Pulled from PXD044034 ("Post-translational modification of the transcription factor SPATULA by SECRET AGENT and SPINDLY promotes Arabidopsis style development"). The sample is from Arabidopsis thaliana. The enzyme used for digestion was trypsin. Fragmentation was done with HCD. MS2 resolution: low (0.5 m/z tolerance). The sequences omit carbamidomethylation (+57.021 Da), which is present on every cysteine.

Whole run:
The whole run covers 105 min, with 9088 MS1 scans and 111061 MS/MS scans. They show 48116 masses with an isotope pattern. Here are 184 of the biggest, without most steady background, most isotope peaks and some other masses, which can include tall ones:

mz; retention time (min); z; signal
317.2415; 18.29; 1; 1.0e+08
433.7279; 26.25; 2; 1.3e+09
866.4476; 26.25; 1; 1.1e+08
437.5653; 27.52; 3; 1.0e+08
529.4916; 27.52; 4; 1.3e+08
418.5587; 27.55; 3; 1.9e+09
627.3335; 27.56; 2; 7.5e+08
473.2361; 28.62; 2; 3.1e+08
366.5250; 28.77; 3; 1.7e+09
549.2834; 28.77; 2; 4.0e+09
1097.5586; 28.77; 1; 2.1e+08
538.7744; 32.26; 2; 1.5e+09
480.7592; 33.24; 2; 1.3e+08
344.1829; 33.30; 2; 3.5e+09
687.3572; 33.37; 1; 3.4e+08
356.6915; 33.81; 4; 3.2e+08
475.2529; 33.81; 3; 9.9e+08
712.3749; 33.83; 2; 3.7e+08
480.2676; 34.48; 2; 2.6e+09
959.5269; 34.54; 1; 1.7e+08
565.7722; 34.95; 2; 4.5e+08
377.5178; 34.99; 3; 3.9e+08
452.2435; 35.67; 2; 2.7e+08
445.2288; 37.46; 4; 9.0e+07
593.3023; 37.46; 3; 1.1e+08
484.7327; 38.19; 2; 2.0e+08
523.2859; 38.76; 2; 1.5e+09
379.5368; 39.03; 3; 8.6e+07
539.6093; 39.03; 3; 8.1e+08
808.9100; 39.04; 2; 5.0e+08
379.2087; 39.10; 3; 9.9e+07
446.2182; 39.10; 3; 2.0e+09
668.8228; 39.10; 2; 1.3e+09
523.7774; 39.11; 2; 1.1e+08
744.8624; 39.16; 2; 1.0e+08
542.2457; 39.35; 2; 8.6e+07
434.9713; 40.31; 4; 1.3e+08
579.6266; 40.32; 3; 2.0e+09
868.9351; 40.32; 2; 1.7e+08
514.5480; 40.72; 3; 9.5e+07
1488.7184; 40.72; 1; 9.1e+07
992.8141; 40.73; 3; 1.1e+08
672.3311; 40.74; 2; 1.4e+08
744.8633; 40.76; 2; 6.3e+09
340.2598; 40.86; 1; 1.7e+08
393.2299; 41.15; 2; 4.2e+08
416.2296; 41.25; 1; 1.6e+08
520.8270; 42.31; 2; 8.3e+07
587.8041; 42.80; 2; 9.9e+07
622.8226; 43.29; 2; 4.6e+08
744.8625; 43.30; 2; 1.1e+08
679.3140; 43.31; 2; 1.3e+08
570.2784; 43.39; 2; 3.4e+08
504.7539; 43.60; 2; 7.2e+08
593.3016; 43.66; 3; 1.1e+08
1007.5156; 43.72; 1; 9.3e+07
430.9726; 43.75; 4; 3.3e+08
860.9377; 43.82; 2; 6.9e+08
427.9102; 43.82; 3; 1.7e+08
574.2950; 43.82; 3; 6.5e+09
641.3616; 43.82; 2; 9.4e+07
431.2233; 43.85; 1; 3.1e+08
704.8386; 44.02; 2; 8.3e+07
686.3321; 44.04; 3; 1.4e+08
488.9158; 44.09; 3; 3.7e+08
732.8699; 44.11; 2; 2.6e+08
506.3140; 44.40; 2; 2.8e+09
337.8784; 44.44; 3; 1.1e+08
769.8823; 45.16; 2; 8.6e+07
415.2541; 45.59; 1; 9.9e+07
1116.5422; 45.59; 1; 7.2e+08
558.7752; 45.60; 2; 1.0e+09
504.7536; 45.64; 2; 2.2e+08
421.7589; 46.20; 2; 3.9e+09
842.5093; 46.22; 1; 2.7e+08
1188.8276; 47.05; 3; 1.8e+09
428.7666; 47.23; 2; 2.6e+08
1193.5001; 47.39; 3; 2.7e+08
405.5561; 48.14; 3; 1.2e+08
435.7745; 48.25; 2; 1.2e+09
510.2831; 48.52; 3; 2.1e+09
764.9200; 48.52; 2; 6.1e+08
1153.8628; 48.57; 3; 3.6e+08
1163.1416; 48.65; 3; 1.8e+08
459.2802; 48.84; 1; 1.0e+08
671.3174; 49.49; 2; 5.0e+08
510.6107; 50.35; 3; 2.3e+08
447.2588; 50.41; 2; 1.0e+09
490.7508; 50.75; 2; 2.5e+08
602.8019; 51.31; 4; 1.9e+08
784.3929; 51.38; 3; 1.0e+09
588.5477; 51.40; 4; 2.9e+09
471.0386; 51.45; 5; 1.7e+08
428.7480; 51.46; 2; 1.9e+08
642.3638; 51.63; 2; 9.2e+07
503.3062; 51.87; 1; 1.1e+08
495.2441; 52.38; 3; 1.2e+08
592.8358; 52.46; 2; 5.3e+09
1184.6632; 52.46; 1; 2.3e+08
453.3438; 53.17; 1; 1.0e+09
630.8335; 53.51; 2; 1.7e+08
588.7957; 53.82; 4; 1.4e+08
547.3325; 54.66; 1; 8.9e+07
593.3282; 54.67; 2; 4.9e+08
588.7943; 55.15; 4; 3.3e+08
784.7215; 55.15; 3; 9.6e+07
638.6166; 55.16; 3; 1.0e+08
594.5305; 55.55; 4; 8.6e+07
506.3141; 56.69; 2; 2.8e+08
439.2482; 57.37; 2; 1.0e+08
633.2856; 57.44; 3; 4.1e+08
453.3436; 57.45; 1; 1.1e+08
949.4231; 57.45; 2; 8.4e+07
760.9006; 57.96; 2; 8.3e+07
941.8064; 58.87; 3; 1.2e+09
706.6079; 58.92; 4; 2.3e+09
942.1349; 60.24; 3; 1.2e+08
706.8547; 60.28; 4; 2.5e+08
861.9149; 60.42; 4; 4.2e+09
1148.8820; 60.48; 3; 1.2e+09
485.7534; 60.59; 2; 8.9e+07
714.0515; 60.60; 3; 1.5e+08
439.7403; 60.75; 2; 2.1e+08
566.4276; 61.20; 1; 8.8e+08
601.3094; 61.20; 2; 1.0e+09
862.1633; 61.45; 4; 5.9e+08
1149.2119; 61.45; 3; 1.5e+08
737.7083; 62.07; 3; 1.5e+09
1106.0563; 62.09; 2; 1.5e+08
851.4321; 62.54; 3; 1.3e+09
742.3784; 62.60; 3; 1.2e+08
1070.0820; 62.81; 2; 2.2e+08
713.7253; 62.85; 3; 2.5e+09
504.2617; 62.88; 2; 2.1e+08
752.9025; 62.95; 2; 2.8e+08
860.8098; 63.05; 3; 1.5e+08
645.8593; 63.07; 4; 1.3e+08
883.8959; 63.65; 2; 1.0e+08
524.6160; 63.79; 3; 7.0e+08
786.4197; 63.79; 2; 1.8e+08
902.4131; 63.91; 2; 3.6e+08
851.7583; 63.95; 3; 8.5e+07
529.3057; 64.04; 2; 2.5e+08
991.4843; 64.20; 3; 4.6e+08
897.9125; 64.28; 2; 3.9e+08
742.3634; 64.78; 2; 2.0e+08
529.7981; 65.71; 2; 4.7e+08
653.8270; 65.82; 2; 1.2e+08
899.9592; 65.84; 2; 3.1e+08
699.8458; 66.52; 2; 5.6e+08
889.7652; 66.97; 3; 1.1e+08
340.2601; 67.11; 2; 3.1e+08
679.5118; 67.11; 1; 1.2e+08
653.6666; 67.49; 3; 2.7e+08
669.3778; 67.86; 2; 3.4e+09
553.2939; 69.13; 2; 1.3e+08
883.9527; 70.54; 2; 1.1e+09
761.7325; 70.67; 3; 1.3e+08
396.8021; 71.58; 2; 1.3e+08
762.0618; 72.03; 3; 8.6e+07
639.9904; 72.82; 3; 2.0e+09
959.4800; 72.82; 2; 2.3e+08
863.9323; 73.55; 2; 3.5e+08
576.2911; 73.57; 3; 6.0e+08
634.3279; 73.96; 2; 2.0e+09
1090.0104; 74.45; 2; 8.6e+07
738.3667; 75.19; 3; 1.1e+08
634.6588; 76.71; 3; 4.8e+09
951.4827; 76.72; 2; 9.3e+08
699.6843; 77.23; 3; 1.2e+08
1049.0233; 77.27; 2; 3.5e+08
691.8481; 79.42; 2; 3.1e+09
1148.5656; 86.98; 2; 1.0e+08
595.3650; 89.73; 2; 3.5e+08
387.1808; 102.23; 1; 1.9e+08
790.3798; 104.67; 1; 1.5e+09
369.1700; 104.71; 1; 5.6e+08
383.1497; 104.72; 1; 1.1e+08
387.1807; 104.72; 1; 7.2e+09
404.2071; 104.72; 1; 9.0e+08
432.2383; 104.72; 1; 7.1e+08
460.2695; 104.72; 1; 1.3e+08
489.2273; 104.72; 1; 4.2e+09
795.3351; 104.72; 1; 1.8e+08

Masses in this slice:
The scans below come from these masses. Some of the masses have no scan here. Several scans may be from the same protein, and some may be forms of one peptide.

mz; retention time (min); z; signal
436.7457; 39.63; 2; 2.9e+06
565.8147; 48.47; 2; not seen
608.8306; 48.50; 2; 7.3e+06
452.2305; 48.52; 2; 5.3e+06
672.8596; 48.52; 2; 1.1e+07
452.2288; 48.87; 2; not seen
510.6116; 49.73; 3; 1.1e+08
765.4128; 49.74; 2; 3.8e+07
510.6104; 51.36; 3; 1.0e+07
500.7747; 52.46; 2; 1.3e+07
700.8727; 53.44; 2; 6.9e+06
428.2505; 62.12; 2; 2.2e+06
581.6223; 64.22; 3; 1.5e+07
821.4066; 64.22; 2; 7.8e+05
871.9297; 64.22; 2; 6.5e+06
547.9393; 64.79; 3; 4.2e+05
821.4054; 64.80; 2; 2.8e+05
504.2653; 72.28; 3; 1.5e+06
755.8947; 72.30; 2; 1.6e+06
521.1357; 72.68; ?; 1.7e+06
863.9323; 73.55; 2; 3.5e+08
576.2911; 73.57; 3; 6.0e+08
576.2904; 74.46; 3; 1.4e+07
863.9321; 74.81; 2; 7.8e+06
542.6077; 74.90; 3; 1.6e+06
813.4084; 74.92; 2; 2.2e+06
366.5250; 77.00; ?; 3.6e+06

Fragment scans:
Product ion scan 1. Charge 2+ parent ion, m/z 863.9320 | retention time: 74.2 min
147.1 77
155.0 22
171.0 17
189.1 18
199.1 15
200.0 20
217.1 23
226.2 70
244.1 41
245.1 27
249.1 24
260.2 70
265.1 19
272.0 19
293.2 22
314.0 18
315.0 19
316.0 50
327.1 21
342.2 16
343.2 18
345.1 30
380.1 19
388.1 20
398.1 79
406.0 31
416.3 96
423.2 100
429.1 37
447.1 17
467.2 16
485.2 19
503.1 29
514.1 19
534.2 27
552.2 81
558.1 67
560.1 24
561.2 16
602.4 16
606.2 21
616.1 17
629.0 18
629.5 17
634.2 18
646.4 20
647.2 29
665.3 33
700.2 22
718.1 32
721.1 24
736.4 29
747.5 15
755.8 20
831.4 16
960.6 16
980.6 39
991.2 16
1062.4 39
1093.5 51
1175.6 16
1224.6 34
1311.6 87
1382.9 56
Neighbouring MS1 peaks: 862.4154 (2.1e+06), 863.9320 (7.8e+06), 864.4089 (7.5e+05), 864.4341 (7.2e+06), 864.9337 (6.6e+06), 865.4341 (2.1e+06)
Fragment ions: 147.1 (y1), 260.2 (y2), 423.2 (y3), 552.2 (y4), 665.3 (y5), 736.4 (y6), 980.6 (y8), 1093.5 (y9), 1224.6 (y10), 1311.6 (y11), 755.8 (y13++), 217.1 (b2), 345.1 (b3), 416.3 (b4), 503.1 (b5), 634.2 (b6), 1062.4 (b10), 1175.6 (b11), 534.2 (y4-H2O), 199.1 (b2-H2O), 327.1 (b3-H2O), 398.1 (b4-H2O), 485.2 (b5-H2O), 189.1 (a2), 388.1 (a4), 606.2 (a6)
First choice: TDKASMLDEAIEYLK [0.99]
From: Transcription factor SPATULA (SPT, Q9FUA4) (or a close relative)

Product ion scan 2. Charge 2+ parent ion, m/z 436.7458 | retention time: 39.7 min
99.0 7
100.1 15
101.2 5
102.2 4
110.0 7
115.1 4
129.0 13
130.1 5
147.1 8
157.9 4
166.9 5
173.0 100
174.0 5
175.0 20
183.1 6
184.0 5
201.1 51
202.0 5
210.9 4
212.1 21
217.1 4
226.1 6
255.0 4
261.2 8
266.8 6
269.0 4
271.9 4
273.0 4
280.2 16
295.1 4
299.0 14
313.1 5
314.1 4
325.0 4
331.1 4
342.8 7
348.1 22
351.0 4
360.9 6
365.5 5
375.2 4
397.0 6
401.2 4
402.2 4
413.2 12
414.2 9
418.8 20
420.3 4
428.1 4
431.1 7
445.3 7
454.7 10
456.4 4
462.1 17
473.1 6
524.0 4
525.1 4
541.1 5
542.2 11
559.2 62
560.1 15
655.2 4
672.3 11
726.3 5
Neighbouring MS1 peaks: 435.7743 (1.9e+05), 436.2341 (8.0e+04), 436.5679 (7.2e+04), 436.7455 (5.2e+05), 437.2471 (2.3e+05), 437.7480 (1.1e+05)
Fragment ions: 147.1 (y1), 261.2 (y2), 348.1 (y3), 462.1 (y4), 559.2 (y5), 280.2 (y5++), 672.3 (y6), 201.1 (b2), 726.3 (b7), 129.0 (y1-H2O), 331.1 (y3-NH3), 542.2 (y5-NH3), 183.1 (b2-H2O), 173.0 (a2), 560.1 (y5 iso1)
First choice: SLIPNSNK [0.99]
From: Transcription factor SPATULA (SPT, Q9FUA4)

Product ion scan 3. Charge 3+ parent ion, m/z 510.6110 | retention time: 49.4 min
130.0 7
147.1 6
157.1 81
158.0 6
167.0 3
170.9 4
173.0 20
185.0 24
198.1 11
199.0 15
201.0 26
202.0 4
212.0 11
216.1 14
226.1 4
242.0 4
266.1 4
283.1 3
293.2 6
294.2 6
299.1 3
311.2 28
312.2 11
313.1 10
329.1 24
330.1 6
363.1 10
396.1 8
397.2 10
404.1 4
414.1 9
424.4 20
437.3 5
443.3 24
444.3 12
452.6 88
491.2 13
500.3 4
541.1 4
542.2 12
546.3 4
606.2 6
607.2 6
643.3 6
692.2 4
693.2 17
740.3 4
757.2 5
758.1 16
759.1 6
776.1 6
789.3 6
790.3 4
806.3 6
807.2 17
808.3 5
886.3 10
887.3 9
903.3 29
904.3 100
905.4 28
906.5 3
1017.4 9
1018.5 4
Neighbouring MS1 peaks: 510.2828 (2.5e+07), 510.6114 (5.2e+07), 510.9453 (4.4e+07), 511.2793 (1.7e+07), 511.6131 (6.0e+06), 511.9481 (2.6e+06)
Fragment ions: 147.1 (y1), 363.1 (y3), 491.2 (y4), 606.2 (y5), 693.2 (y6), 807.2 (y7), 404.1 (y7++), 904.3 (y8), 452.6 (y8++), 1017.4 (y9), 185.0 (b2), 692.2 (b13++), 130.0 (y1-NH3), 789.3 (y7-H2O), 886.3 (y8-H2O), 167.0 (b2-H2O), 157.1 (a2), 808.3 (y7 iso1), 905.4 (y8 iso1), 1018.5 (y9 iso1)
First choice: ALQSLIPNSN[+0.9840]KTDK [0.98]
From: Transcription factor SPATULA (SPT, Q9FUA4)

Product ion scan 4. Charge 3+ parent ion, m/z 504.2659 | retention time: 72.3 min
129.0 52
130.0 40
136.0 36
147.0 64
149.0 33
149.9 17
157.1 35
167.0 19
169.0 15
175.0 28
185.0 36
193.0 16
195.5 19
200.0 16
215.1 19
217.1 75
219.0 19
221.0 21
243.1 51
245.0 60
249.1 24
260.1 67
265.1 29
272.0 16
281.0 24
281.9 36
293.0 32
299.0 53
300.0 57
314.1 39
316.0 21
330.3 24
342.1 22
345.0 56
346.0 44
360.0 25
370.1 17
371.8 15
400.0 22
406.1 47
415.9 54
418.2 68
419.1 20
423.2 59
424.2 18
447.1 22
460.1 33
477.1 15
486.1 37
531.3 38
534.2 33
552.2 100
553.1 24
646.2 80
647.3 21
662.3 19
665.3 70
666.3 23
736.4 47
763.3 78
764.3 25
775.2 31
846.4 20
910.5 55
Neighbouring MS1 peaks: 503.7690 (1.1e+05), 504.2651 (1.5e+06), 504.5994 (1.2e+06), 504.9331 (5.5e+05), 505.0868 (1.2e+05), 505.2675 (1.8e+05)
Against scan 1, the neutral mass is about 216.07 Da lighter. The peaks in common include scan 1's y1, y2, y3, y4, y5 and y6. Shifted by that mass: scan 1's b4 to 200.0 (b2 here), b6 to 418.2 (b4 here), b10 to 846.4 (b8 here).
Fragment ions: 147.0 (y1), 260.1 (y2), 423.2 (y3), 552.2 (y4), 665.3 (y5), 736.4 (y6), 200.0 (b2), 418.2 (b4), 531.3 (b5), 646.2 (b6), 775.2 (b7), 846.4 (b8), 129.0 (y1-H2O), 400.0 (b4-H2O), 136.0 (imm(Y)), 419.1 (b4 iso1), 424.2 (y3 iso1), 553.1 (y4 iso1), 666.3 (y5 iso1)
First choice: KASMLDEAIEYLK [0.99]
From: Transcription factor SPATULA (SPT, Q9FUA4) (or a close relative)

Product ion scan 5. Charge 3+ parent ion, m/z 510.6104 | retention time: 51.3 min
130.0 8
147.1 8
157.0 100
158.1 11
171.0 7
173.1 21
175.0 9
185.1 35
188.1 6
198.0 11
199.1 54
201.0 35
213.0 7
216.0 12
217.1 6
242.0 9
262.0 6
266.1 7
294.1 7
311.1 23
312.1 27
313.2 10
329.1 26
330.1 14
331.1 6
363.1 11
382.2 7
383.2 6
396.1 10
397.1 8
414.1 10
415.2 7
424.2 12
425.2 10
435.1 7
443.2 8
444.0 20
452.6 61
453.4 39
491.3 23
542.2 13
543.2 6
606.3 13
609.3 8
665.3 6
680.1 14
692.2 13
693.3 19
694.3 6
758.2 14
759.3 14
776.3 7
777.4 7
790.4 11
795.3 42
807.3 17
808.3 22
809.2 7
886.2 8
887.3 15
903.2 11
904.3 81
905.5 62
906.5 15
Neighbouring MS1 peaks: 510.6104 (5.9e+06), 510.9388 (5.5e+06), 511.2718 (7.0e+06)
The same precursor as scan 3, but 2 min later. Shared peaks include that scan's y1, y3, y4, y5, y6, y7, y8 and y8++.
Fragment ions: 147.1 (y1), 262.0 (y2), 363.1 (y3), 491.3 (y4), 606.3 (y5), 693.3 (y6), 807.3 (y7), 904.3 (y8), 452.6 (y8++), 185.1 (b2), 692.2 (b13++), 130.0 (y1-NH3), 887.3 (y8-NH3), 382.2 (b4-H2O), 157.0 (a2), 609.3 (y11++ or b6-NH3), 694.3 (y6 iso1)
First choice: ALQSLIPNSN[+0.9840]KTDK [0.98]
From: Transcription factor SPATULA (SPT, Q9FUA4)

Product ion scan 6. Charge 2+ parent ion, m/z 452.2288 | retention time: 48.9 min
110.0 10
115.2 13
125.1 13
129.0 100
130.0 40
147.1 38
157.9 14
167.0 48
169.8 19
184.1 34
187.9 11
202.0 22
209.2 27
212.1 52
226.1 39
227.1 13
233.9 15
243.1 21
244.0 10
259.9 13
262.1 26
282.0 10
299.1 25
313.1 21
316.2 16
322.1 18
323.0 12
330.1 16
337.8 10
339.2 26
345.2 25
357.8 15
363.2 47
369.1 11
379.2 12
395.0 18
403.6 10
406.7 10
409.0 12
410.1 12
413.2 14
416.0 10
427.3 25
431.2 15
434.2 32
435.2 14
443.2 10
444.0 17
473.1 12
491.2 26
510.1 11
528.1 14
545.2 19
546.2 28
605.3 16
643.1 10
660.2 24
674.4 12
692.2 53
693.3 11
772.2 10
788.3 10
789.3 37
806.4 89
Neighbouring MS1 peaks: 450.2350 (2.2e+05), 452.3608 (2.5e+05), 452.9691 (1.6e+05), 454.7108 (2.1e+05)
Compared with scan 5, this peptide measures about 626.37 Da lighter. Recurring here: that scan's y1, y2, y3 and y4.
Fragment ions: 147.1 (y1), 262.1 (y2), 363.2 (y3), 491.2 (y4), 605.3 (y5), 692.2 (y6), 806.4 (y7), 212.1 (b2), 299.1 (b3), 413.2 (b4), 129.0 (y1-H2O), 345.2 (y3-H2O), 282.0 (b3-NH3), 184.1 (a2), 443.2 (precursor-H2O++), 693.3 (y6 iso1)
First choice: PNSNKTDK [0.99]
From: Transcription factor SPATULA (SPT, Q9FUA4) (or a close relative)

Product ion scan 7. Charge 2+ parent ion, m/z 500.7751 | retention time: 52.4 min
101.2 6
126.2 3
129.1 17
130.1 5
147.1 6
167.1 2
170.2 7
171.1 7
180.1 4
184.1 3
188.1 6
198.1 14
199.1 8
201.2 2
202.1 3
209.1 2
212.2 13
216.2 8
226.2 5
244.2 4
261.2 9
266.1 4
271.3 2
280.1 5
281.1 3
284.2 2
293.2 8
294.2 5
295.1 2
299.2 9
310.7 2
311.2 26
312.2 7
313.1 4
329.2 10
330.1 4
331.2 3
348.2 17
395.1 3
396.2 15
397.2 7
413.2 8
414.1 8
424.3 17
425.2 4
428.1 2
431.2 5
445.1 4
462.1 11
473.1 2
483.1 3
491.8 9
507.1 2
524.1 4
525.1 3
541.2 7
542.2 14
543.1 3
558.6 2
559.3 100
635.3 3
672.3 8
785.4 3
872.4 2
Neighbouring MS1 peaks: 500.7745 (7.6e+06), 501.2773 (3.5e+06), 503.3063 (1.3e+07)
Relative to scan 2, this peptide measures about 128.06 Da heavier. Recurring here: scan 2's y1, y2, y3, y4, y5 and y6. Moved by the same mass: scan 2's b2 to 329.2 (b3 here).
Fragment ions: 147.1 (y1), 261.2 (y2), 348.2 (y3), 462.1 (y4), 559.3 (y5), 672.3 (y6), 785.4 (y7), 872.4 (y8), 216.2 (b2), 329.2 (b3), 129.1 (y1-H2O), 244.2 (y2-NH3), 541.2 (y5-H2O), 542.2 (y5-NH3), 198.1 (b2-H2O), 311.2 (b3-H2O), 424.3 (b4-H2O), 635.3 (b6-H2O), 101.2 (a1), 188.1 (a2), 491.8 (precursor-H2O++), 543.1 (y5-NH3 iso1)
First choice: QSLIPNSNK [0.99]
From: Transcription factor SPATULA (SPT, Q9FUA4)

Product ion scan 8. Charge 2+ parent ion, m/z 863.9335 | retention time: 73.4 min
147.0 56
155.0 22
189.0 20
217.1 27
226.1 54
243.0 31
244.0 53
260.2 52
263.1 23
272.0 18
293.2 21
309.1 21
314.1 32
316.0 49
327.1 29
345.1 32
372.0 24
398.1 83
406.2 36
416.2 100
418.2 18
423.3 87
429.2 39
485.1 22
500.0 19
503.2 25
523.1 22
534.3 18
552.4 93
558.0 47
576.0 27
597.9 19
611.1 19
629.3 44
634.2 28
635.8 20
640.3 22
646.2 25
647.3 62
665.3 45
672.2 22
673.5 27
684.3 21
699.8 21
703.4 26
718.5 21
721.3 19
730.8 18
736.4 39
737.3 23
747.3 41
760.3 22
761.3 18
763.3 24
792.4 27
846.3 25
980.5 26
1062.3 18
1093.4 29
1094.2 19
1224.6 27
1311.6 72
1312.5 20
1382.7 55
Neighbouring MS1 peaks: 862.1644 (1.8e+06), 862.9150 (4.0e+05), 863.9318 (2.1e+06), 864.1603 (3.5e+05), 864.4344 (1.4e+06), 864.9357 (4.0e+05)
Same precursor as scan 1. The peaks in common include that scan's y2, y3, y4, y5, y6, y8, y10 and y11.
Fragment ions: 147.0 (y1), 260.2 (y2), 423.3 (y3), 552.4 (y4), 665.3 (y5), 736.4 (y6), 980.5 (y8), 1224.6 (y10), 1311.6 (y11), 1382.7 (y12), 217.1 (b2), 345.1 (b3), 416.2 (b4), 503.2 (b5), 634.2 (b6), 747.3 (b7), 406.2 (y3-NH3), 534.3 (y4-H2O), 718.5 (y6-H2O), 327.1 (b3-H2O), 398.1 (b4-H2O), 485.1 (b5-H2O), 189.0 (a2), 647.3 (y5-H2O or y11-H2O++), 737.3 (y6 iso1), 1312.5 (y11 iso1)
First choice: TDKASMLDEAIEYLK [0.99]
From: Transcription factor SPATULA (SPT, Q9FUA4) (or a close relative)

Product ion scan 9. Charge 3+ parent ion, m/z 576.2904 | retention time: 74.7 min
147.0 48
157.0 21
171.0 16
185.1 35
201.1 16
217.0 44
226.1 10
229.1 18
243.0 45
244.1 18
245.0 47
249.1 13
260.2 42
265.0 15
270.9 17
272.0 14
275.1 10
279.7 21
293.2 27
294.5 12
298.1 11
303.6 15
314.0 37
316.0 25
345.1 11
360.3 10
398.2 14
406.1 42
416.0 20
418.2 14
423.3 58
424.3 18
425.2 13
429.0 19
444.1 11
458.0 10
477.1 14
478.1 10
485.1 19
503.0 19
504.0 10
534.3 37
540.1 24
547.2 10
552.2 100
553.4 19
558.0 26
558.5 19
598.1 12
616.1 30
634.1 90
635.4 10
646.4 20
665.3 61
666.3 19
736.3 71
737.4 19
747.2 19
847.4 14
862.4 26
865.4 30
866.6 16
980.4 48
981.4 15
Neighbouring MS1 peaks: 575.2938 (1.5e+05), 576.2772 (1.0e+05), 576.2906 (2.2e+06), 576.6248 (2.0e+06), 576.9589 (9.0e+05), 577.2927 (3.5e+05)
The same neutral mass as scan 1, at another charge. Shared peaks include that scan's b6, y1, y2, y3, y4, y5, y6 and y8.
Fragment ions: 147.0 (y1), 260.2 (y2), 423.3 (y3), 552.2 (y4), 665.3 (y5), 736.3 (y6), 865.4 (y7), 980.4 (y8), 547.2 (y9++), 217.0 (b2), 345.1 (b3), 634.1 (b6), 747.2 (b7), 862.4 (b8), 406.1 (y3-NH3), 485.1 (b5-H2O), 424.3 (y3 iso1), 553.4 (y4 iso1), 666.3 (y5 iso1), 737.4 (y6 iso1), 981.4 (y8 iso1)
First choice: TDKASMLDEAIEYLK [0.99]
From: Transcription factor SPATULA (SPT, Q9FUA4) (or a close relative)

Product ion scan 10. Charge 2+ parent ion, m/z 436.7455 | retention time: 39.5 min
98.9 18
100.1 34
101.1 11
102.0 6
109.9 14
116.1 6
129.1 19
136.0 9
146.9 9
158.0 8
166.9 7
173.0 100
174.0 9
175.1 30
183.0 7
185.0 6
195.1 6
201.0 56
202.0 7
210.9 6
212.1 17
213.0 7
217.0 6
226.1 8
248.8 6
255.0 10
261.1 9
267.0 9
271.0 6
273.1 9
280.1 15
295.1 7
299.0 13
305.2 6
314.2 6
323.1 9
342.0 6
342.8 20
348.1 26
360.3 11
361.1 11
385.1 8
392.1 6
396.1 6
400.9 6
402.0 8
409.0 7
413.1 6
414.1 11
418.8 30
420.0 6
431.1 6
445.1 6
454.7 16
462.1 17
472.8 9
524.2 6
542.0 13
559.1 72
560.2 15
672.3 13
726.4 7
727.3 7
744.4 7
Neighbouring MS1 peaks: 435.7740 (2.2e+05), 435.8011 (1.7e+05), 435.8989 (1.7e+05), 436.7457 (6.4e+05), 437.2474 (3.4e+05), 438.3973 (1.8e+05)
Same precursor as scan 2 and at about the same time. The peaks in common include that scan's b7, y1, y2, y3, y4, y5, y5++ and y6.
Fragment ions: 146.9 (y1), 261.1 (y2), 348.1 (y3), 462.1 (y4), 559.1 (y5), 280.1 (y5++), 672.3 (y6), 201.0 (b2), 314.2 (b3), 726.4 (b7), 129.1 (y1-H2O), 445.1 (y4-NH3), 183.0 (b2-H2O), 173.0 (a2), 560.2 (y5 iso1)
First choice: SLIPNSNK [0.99]
From: Transcription factor SPATULA (SPT, Q9FUA4)

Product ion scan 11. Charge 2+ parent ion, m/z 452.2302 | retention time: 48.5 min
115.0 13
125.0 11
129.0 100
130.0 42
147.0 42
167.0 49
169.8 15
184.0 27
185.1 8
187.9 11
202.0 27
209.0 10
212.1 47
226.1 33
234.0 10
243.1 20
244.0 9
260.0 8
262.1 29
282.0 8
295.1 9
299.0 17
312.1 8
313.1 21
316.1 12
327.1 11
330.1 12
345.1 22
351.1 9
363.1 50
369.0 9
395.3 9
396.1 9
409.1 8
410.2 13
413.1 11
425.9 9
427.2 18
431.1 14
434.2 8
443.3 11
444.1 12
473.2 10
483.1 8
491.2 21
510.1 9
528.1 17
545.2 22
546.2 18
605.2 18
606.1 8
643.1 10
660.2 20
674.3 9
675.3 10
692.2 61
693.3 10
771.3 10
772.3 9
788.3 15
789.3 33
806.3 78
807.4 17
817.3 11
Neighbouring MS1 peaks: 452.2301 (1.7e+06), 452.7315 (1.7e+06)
Same precursor as scan 6 and at about the same time. The peaks in common include scan 6's b4, y1, y2, y3, y4, y5, y6 and y7.
Fragment ions: 147.0 (y1), 262.1 (y2), 363.1 (y3), 491.2 (y4), 605.2 (y5), 692.2 (y6), 806.3 (y7), 212.1 (b2), 299.0 (b3), 413.1 (b4), 129.0 (y1-H2O), 345.1 (y3-H2O), 473.2 (y4-H2O), 674.3 (y6-H2O), 788.3 (y7-H2O), 789.3 (y7-NH3), 282.0 (b3-NH3), 396.1 (b4-NH3), 184.0 (a2), 443.3 (precursor-H2O++), 606.1 (y5 iso1), 693.3 (y6 iso1), 807.4 (y7 iso1)
First choice: PNSNKTDK [0.99]
From: Transcription factor SPATULA (SPT, Q9FUA4) (or a close relative)

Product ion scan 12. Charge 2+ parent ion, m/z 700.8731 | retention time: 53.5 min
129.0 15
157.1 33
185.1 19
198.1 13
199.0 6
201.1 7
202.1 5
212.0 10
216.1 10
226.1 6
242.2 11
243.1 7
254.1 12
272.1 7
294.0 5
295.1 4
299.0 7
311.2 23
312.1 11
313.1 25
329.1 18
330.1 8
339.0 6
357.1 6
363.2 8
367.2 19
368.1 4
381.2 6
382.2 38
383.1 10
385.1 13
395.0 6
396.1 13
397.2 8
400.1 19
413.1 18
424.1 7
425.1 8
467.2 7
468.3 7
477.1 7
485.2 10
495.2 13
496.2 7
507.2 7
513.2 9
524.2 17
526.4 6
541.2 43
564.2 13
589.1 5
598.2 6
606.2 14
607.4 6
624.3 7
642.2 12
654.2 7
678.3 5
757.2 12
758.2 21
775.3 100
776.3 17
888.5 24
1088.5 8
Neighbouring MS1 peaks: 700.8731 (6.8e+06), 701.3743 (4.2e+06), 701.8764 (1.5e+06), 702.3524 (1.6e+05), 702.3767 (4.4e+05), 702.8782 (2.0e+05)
Against scan 5, this peptide measures about 129.08 Da lighter. Shared peaks include scan 5's b2. Moved by the same mass: that scan's y5 to 477.1 (y4 here), y6 to 564.2 (y5 here), y7 to 678.3 (y6 here), y8 to 775.3 (y7 here).
Fragment ions: 363.2 (y3), 477.1 (y4), 564.2 (y5), 678.3 (y6), 775.3 (y7), 888.5 (y8), 1088.5 (y10), 185.1 (b2), 313.1 (b3), 400.1 (b4), 513.2 (b5), 757.2 (y7-H2O), 758.2 (y7-NH3), 382.2 (b4-H2O), 495.2 (b5-H2O), 157.1 (a2), 485.2 (a5), 598.2 (a6), 776.3 (y7 iso1)
First choice: ALQSLIPNSNKTD [0.99]
From: Transcription factor SPATULA (SPT, Q9FUA4)

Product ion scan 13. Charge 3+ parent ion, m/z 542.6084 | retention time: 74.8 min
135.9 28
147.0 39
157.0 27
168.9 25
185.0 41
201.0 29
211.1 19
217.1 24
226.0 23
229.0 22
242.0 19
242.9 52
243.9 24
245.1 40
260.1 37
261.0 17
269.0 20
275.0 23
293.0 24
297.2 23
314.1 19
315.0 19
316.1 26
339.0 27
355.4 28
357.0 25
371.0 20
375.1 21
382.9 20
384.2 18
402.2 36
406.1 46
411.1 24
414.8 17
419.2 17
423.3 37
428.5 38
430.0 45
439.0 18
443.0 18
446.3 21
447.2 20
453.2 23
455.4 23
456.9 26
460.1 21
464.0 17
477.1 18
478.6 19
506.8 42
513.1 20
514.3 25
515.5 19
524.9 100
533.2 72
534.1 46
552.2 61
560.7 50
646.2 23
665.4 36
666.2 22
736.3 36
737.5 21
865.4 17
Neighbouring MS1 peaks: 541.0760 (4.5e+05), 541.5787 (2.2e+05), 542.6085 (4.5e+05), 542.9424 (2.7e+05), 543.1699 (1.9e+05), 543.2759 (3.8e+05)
Compared with scan 9, this peptide measures about 101.05 Da lighter. The peaks in common include scan 9's y1, y2, y3, y4, y5, y6 and y7. Shifted by that mass: scan 9's b6 to 533.2 (b5 here), b7 to 646.2 (b6 here).
Fragment ions: 147.0 (y1), 260.1 (y2), 423.3 (y3), 552.2 (y4), 665.4 (y5), 736.3 (y6), 865.4 (y7), 315.0 (b3), 402.2 (b4), 533.2 (b5), 646.2 (b6), 226.0 (b2-H2O), 135.9 (imm(Y)), 737.5 (y6 iso1)
First choice: DKASMLDEAIEYLK [0.99]
From: Transcription factor SPATULA (SPT, Q9FUA4) (or a close relative)

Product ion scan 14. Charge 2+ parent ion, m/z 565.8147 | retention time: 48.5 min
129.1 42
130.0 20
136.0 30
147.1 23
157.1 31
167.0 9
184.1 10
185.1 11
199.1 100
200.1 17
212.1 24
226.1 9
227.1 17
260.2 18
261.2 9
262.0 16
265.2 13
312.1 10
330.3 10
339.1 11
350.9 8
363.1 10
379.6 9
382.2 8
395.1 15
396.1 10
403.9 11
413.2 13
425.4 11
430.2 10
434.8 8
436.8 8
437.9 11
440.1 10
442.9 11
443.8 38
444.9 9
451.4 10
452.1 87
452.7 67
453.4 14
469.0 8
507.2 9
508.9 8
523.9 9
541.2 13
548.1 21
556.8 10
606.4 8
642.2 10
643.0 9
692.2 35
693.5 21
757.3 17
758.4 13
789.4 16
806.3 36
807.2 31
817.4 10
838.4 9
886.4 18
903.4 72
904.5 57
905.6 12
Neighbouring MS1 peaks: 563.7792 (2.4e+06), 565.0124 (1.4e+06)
Fragment ions: 147.1 (y1), 262.0 (y2), 363.1 (y3), 692.2 (y6), 806.3 (y7), 403.9 (y7++), 903.4 (y8), 452.1 (y8++), 508.9 (y9++), 227.1 (b2), 129.1 (y1-H2O), 507.2 (b5-H2O), 199.1 (a2)
First choice: LIPNSNKTDK isolated at M+1 [0.99]
From: Transcription factor SPATULA (SPT, Q9FUA4) (or a close relative)

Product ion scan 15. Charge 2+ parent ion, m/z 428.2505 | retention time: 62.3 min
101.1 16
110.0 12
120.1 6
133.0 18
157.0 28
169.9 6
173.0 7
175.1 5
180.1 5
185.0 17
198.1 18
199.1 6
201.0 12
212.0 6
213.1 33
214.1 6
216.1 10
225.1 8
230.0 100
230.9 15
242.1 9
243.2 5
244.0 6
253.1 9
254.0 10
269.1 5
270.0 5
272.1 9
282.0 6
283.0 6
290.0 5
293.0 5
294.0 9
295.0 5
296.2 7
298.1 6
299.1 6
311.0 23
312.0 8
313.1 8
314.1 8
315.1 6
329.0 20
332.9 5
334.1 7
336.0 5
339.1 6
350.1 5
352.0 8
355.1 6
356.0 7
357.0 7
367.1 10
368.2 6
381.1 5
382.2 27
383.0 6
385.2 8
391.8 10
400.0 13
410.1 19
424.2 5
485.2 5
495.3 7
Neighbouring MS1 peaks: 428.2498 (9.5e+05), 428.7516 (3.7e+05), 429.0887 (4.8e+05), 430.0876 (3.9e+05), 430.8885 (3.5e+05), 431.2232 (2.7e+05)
Compared with scan 12, this peptide measures about 545.25 Da lighter. Recurring here: scan 12's b2 and b3. Moved by the same mass: scan 12's y6 to 133.0 (y1 here), y7 to 230.0 (y2 here).
Fragment ions: 133.0 (y1), 230.0 (y2), 185.0 (b2), 313.1 (b3), 212.0 (y2-H2O), 213.1 (y2-NH3), 296.2 (b3-NH3), 382.2 (b4-H2O), 495.3 (b5-H2O), 157.0 (a2), 383.0 (b4-H2O iso1)
First choice: ALQSLIPN [0.99]
From: Transcription factor SPATULA (SPT, Q9FUA4)

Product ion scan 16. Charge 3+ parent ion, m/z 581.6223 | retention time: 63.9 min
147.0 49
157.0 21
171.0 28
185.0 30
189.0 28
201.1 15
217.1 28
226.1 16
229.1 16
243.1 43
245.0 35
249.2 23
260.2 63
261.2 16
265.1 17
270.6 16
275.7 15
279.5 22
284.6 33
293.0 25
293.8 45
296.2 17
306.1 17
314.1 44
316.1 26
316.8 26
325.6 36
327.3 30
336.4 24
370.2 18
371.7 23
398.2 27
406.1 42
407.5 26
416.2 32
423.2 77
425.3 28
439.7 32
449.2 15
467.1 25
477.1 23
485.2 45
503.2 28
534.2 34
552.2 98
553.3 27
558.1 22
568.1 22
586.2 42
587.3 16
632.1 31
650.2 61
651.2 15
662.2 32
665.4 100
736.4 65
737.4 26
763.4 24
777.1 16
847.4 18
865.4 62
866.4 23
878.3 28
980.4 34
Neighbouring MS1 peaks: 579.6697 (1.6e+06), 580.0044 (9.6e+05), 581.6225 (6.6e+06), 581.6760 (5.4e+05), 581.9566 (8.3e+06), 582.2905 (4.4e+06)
Relative to scan 8, the neutral mass is about 15.99 Da heavier. The peaks in common include that scan's b5, y1, y2, y3, y4, y5, y6 and y8. Moved by the same mass: that scan's b6 to 650.2, b7 to 763.4.
Fragment ions: 147.0 (y1), 260.2 (y2), 423.2 (y3), 552.2 (y4), 665.4 (y5), 736.4 (y6), 865.4 (y7), 980.4 (y8), 217.1 (b2), 416.2 (b4), 503.2 (b5), 650.2 (b6), 325.6 (b6++), 763.4 (b7), 878.3 (b8), 439.7 (b8++), 847.4 (y7-H2O), 398.2 (b4-H2O), 485.2 (b5-H2O), 189.0 (a2), 553.3 (y4 iso1), 651.2 (b6 iso1), 737.4 (y6 iso1), 866.4 (y7 iso1)
First choice: TDKASM[+15.9949]LDEAIEYLK [0.99]
From: Transcription factor SPATULA (SPT, Q9FUA4) (or a close relative)

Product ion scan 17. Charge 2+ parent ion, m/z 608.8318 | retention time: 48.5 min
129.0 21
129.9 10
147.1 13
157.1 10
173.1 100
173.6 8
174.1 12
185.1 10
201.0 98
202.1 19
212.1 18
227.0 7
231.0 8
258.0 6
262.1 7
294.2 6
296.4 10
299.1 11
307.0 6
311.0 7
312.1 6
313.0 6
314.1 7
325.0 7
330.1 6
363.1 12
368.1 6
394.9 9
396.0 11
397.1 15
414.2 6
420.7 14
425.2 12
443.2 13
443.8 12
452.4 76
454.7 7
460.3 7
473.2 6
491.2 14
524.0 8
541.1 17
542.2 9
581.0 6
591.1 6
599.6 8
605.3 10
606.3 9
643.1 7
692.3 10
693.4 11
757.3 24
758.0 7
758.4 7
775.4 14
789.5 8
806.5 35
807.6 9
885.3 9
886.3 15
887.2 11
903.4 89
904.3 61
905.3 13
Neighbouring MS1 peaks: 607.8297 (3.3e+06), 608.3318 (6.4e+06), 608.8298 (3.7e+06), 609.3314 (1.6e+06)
Against scan 11, the neutral mass is about 313.20 Da heavier. The two peak together, so the shorter may have broken off the longer in the ion source. Shared peaks include scan 11's y1, y2, y3, y4, y5, y6 and y7.
Fragment ions: 147.1 (y1), 262.1 (y2), 363.1 (y3), 491.2 (y4), 605.3 (y5), 692.3 (y6), 806.5 (y7), 903.4 (y8), 452.4 (y8++), 201.0 (b2), 314.1 (b3), 129.0 (y1-H2O), 473.2 (y4-H2O), 173.1 (a2), 807.6 (y7 iso1), 904.3 (y8 iso1)
First choice: SLIPNSNKTDK [0.99]
From: Transcription factor SPATULA (SPT, Q9FUA4)

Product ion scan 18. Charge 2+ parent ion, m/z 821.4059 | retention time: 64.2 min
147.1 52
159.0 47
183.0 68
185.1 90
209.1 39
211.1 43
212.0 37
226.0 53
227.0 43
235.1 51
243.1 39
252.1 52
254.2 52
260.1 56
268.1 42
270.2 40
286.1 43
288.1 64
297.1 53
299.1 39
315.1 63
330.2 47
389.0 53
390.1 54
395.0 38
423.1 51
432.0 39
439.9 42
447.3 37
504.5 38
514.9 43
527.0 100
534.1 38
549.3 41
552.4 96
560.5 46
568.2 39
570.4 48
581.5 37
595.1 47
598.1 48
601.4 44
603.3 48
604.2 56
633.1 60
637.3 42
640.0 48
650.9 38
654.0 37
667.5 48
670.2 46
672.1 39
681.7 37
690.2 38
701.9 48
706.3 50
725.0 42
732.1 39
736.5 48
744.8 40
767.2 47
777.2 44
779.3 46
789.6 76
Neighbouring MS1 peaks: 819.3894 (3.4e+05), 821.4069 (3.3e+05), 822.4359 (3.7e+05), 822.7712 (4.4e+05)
Against scan 13, this peptide measures about 15.99 Da heavier. The peaks in common include scan 13's b3, y1, y2, y3, y4 and y6. Moved by the same mass: scan 13's b5 to 549.3.
Fragment ions: 147.1 (y1), 260.1 (y2), 423.1 (y3), 552.4 (y4), 736.5 (y6), 315.1 (b3), 549.3 (b5), 777.2 (b7)
First choice: DKASM[+15.9949]LDEAIEYLK [0.99]
From: Transcription factor SPATULA (SPT, Q9FUA4) (or a close relative)

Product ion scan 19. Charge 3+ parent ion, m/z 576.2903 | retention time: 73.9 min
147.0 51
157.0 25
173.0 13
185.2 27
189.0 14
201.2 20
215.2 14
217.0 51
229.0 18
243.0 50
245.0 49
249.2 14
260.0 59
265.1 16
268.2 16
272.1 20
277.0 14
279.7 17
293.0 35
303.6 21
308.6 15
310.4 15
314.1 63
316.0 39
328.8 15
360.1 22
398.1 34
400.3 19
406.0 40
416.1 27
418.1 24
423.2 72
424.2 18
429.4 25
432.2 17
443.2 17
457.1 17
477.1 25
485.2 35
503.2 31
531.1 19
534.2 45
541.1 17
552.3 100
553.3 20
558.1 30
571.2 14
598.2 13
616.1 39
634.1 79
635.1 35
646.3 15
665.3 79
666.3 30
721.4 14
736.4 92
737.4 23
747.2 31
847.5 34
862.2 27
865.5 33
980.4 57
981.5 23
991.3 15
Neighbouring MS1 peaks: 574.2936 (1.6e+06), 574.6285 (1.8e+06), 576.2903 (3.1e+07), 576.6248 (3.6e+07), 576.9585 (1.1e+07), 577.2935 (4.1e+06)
The same precursor as scan 9. The peaks in common include that scan's y1, y2, y3, y4, y5, y6, y7 and y8.
Fragment ions: 147.0 (y1), 260.0 (y2), 423.2 (y3), 552.3 (y4), 665.3 (y5), 736.4 (y6), 865.5 (y7), 980.4 (y8), 217.0 (b2), 173.0 (b3++), 416.1 (b4), 503.2 (b5), 634.1 (b6), 747.2 (b7), 862.2 (b8), 432.2 (b8++), 991.3 (b9), 398.1 (b4-H2O), 485.2 (b5-H2O), 189.0 (a2), 424.2 (y3 iso1), 553.3 (y4 iso1), 635.1 (b6 iso1), 666.3 (y5 iso1), 737.4 (y6 iso1), 981.5 (y8 iso1)
First choice: TDKASMLDEAIEYLK [0.99]
From: Transcription factor SPATULA (SPT, Q9FUA4) (or a close relative)

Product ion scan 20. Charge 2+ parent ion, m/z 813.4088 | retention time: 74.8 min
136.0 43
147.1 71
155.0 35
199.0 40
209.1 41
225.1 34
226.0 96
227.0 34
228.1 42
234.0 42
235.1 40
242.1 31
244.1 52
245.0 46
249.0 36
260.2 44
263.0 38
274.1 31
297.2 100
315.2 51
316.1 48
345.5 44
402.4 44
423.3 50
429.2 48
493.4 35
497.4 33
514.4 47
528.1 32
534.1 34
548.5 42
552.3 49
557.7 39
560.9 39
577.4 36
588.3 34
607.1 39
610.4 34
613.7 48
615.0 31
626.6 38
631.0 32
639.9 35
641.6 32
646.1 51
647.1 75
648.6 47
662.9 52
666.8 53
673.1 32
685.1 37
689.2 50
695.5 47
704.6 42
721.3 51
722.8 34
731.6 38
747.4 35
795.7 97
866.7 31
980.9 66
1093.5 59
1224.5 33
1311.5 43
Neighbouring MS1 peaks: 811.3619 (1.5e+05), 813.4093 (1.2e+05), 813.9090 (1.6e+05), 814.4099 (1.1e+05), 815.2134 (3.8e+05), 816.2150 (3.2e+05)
Same neutral mass as scan 13, in a different charge state and at about the same time. Shared peaks include that scan's b3, b4, y1, y2, y3 and y4.
Fragment ions: 147.1 (y1), 260.2 (y2), 423.3 (y3), 552.3 (y4), 1093.5 (y9), 1224.5 (y10), 1311.5 (y11), 244.1 (b2), 315.2 (b3), 402.4 (b4), 297.2 (b3-H2O), 136.0 (imm(Y))
First choice: DKASMLDEAIEYLK [0.99]
From: Transcription factor SPATULA (SPT, Q9FUA4) (or a close relative)

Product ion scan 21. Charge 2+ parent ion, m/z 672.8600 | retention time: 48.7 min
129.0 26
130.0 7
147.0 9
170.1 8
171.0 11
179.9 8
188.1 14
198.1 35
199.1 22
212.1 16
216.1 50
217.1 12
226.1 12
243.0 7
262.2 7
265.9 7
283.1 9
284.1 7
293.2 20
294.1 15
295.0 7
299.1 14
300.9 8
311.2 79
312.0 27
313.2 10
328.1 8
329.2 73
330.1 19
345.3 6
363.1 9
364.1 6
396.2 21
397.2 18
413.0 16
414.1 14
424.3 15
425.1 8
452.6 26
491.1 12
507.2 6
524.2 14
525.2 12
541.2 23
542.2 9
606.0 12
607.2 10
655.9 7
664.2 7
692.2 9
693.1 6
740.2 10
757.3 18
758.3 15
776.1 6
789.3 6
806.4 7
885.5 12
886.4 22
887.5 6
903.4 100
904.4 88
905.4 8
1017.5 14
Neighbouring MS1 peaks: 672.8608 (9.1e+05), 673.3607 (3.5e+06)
Compared with scan 17, the neutral mass is about 128.06 Da heavier. The two peak together, so the shorter may have broken off the longer in the ion source. Shared peaks include that scan's y1, y2, y3, y4, y6, y7 and y8. Shifted by that mass: that scan's b2 to 329.2 (b3 here).
Fragment ions: 147.0 (y1), 262.2 (y2), 363.1 (y3), 491.1 (y4), 692.2 (y6), 806.4 (y7), 903.4 (y8), 216.1 (b2), 329.2 (b3), 740.2 (b7), 129.0 (y1-H2O), 345.3 (y3-H2O), 789.3 (y7-NH3), 885.5 (y8-H2O), 886.4 (y8-NH3), 198.1 (b2-H2O), 311.2 (b3-H2O), 424.3 (b4-H2O), 188.1 (a2), 887.5 (y8-NH3 iso1)
First choice: QSLIPNSNKTDK [0.99]
From: Transcription factor SPATULA (SPT, Q9FUA4)

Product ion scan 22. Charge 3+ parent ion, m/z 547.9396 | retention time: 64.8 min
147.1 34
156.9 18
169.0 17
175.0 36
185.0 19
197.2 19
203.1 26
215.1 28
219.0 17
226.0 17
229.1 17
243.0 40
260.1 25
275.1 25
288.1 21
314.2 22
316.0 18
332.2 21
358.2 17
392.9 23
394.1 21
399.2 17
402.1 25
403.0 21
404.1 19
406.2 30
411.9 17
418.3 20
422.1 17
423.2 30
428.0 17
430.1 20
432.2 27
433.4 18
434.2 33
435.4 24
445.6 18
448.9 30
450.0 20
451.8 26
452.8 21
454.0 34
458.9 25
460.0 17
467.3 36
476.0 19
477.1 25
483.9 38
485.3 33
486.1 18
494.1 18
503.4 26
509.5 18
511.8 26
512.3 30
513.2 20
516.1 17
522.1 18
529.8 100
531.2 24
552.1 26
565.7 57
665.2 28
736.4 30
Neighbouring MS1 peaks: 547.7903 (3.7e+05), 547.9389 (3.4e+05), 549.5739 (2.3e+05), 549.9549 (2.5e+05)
Same neutral mass as scan 18, in a different charge state. Shared peaks include that scan's y1, y2, y3 and y6.
Fragment ions: 147.1 (y1), 260.1 (y2), 423.2 (y3), 736.4 (y6), 402.1 (b4), 275.1 (b5++), 454.0 (b8++), 406.2 (y3-NH3), 531.2 (b5-H2O)
First choice: DKASM[+15.9949]LDEAIEYLK [0.99]
From: Transcription factor SPATULA (SPT, Q9FUA4) (or a close relative)

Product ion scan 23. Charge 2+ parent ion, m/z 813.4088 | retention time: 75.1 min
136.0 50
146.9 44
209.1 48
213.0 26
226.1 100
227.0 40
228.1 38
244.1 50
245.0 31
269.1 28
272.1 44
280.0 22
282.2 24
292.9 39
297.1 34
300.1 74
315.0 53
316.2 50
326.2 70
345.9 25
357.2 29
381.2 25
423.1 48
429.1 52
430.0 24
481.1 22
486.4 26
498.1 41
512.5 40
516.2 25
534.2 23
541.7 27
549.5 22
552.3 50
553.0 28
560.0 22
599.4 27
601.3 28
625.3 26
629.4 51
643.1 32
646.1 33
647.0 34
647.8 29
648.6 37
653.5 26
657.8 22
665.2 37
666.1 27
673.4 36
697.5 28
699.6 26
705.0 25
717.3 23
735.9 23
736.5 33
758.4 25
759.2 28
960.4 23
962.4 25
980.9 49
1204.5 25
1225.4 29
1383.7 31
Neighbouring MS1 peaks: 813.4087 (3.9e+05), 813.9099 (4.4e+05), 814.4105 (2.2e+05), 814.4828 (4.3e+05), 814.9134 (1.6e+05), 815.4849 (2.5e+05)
Same precursor as scan 20 and at about the same time. Shared peaks include that scan's b2, b3, y1, y3 and y4.
Fragment ions: 146.9 (y1), 423.1 (y3), 552.3 (y4), 665.2 (y5), 736.5 (y6), 244.1 (b2), 315.0 (b3), 646.1 (b6), 381.2 (b7++), 481.1 (b9++), 534.2 (y4-H2O), 962.4 (y8-H2O), 226.1 (b2-H2O), 297.1 (b3-H2O), 516.2 (b5-NH3), 136.0 (imm(Y))
First choice: DKASMLDEAIEYLK [0.99]
From: Transcription factor SPATULA (SPT, Q9FUA4) (or a close relative)

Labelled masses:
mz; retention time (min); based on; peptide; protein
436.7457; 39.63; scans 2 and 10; SLIPNSNK; SPT
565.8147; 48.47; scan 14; LIPNSNKTDK isolated at M+1; SPT (or a close relative)
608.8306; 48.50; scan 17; SLIPNSNKTDK; SPT
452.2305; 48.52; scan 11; PNSNKTDK; SPT (or a close relative)
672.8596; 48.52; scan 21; QSLIPNSNKTDK; SPT
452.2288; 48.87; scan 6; PNSNKTDK; SPT (or a close relative)
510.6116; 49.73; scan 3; ALQSLIPNSN[+0.9840]KTDK; SPT
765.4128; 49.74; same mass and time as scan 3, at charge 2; ALQSLIPNSN[+0.9840]KTDK; SPT
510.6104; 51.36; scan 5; ALQSLIPNSN[+0.9840]KTDK; SPT
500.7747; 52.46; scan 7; QSLIPNSNK; SPT
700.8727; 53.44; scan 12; ALQSLIPNSNKTD; SPT
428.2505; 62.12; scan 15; ALQSLIPN; SPT
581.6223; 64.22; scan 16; TDKASM[+15.9949]LDEAIEYLK; SPT (or a close relative)
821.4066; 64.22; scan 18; DKASM[+15.9949]LDEAIEYLK; SPT (or a close relative)
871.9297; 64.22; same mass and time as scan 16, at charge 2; TDKASM[+15.9949]LDEAIEYLK; SPT (or a close relative)
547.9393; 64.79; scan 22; DKASM[+15.9949]LDEAIEYLK; SPT (or a close relative)
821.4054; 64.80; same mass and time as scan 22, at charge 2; DKASM[+15.9949]LDEAIEYLK; SPT (or a close relative)
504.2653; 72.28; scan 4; KASMLDEAIEYLK; SPT (or a close relative)
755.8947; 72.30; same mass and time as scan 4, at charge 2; KASMLDEAIEYLK; SPT (or a close relative)
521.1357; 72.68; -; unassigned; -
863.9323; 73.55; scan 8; TDKASMLDEAIEYLK; SPT (or a close relative)
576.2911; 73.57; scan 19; TDKASMLDEAIEYLK; SPT (or a close relative)
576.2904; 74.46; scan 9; TDKASMLDEAIEYLK; SPT (or a close relative)
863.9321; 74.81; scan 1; TDKASMLDEAIEYLK; SPT (or a close relative)
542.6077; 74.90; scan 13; DKASMLDEAIEYLK; SPT (or a close relative)
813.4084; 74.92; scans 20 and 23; DKASMLDEAIEYLK; SPT (or a close relative)
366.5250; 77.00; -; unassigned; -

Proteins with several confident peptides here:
- Scans 1, 2, 3, 4, 5, 6, 7, 8, 9, 10, 11, 12, 13, 14, 15, 16, 17, 18, 19, 20, 21, 22 and 23: 12 peptides of Transcription factor SPATULA (SPT, Q9FUA4). These scans cover residues 219-244 of its 373 residues. 5 of the peptides could also come from a close relative.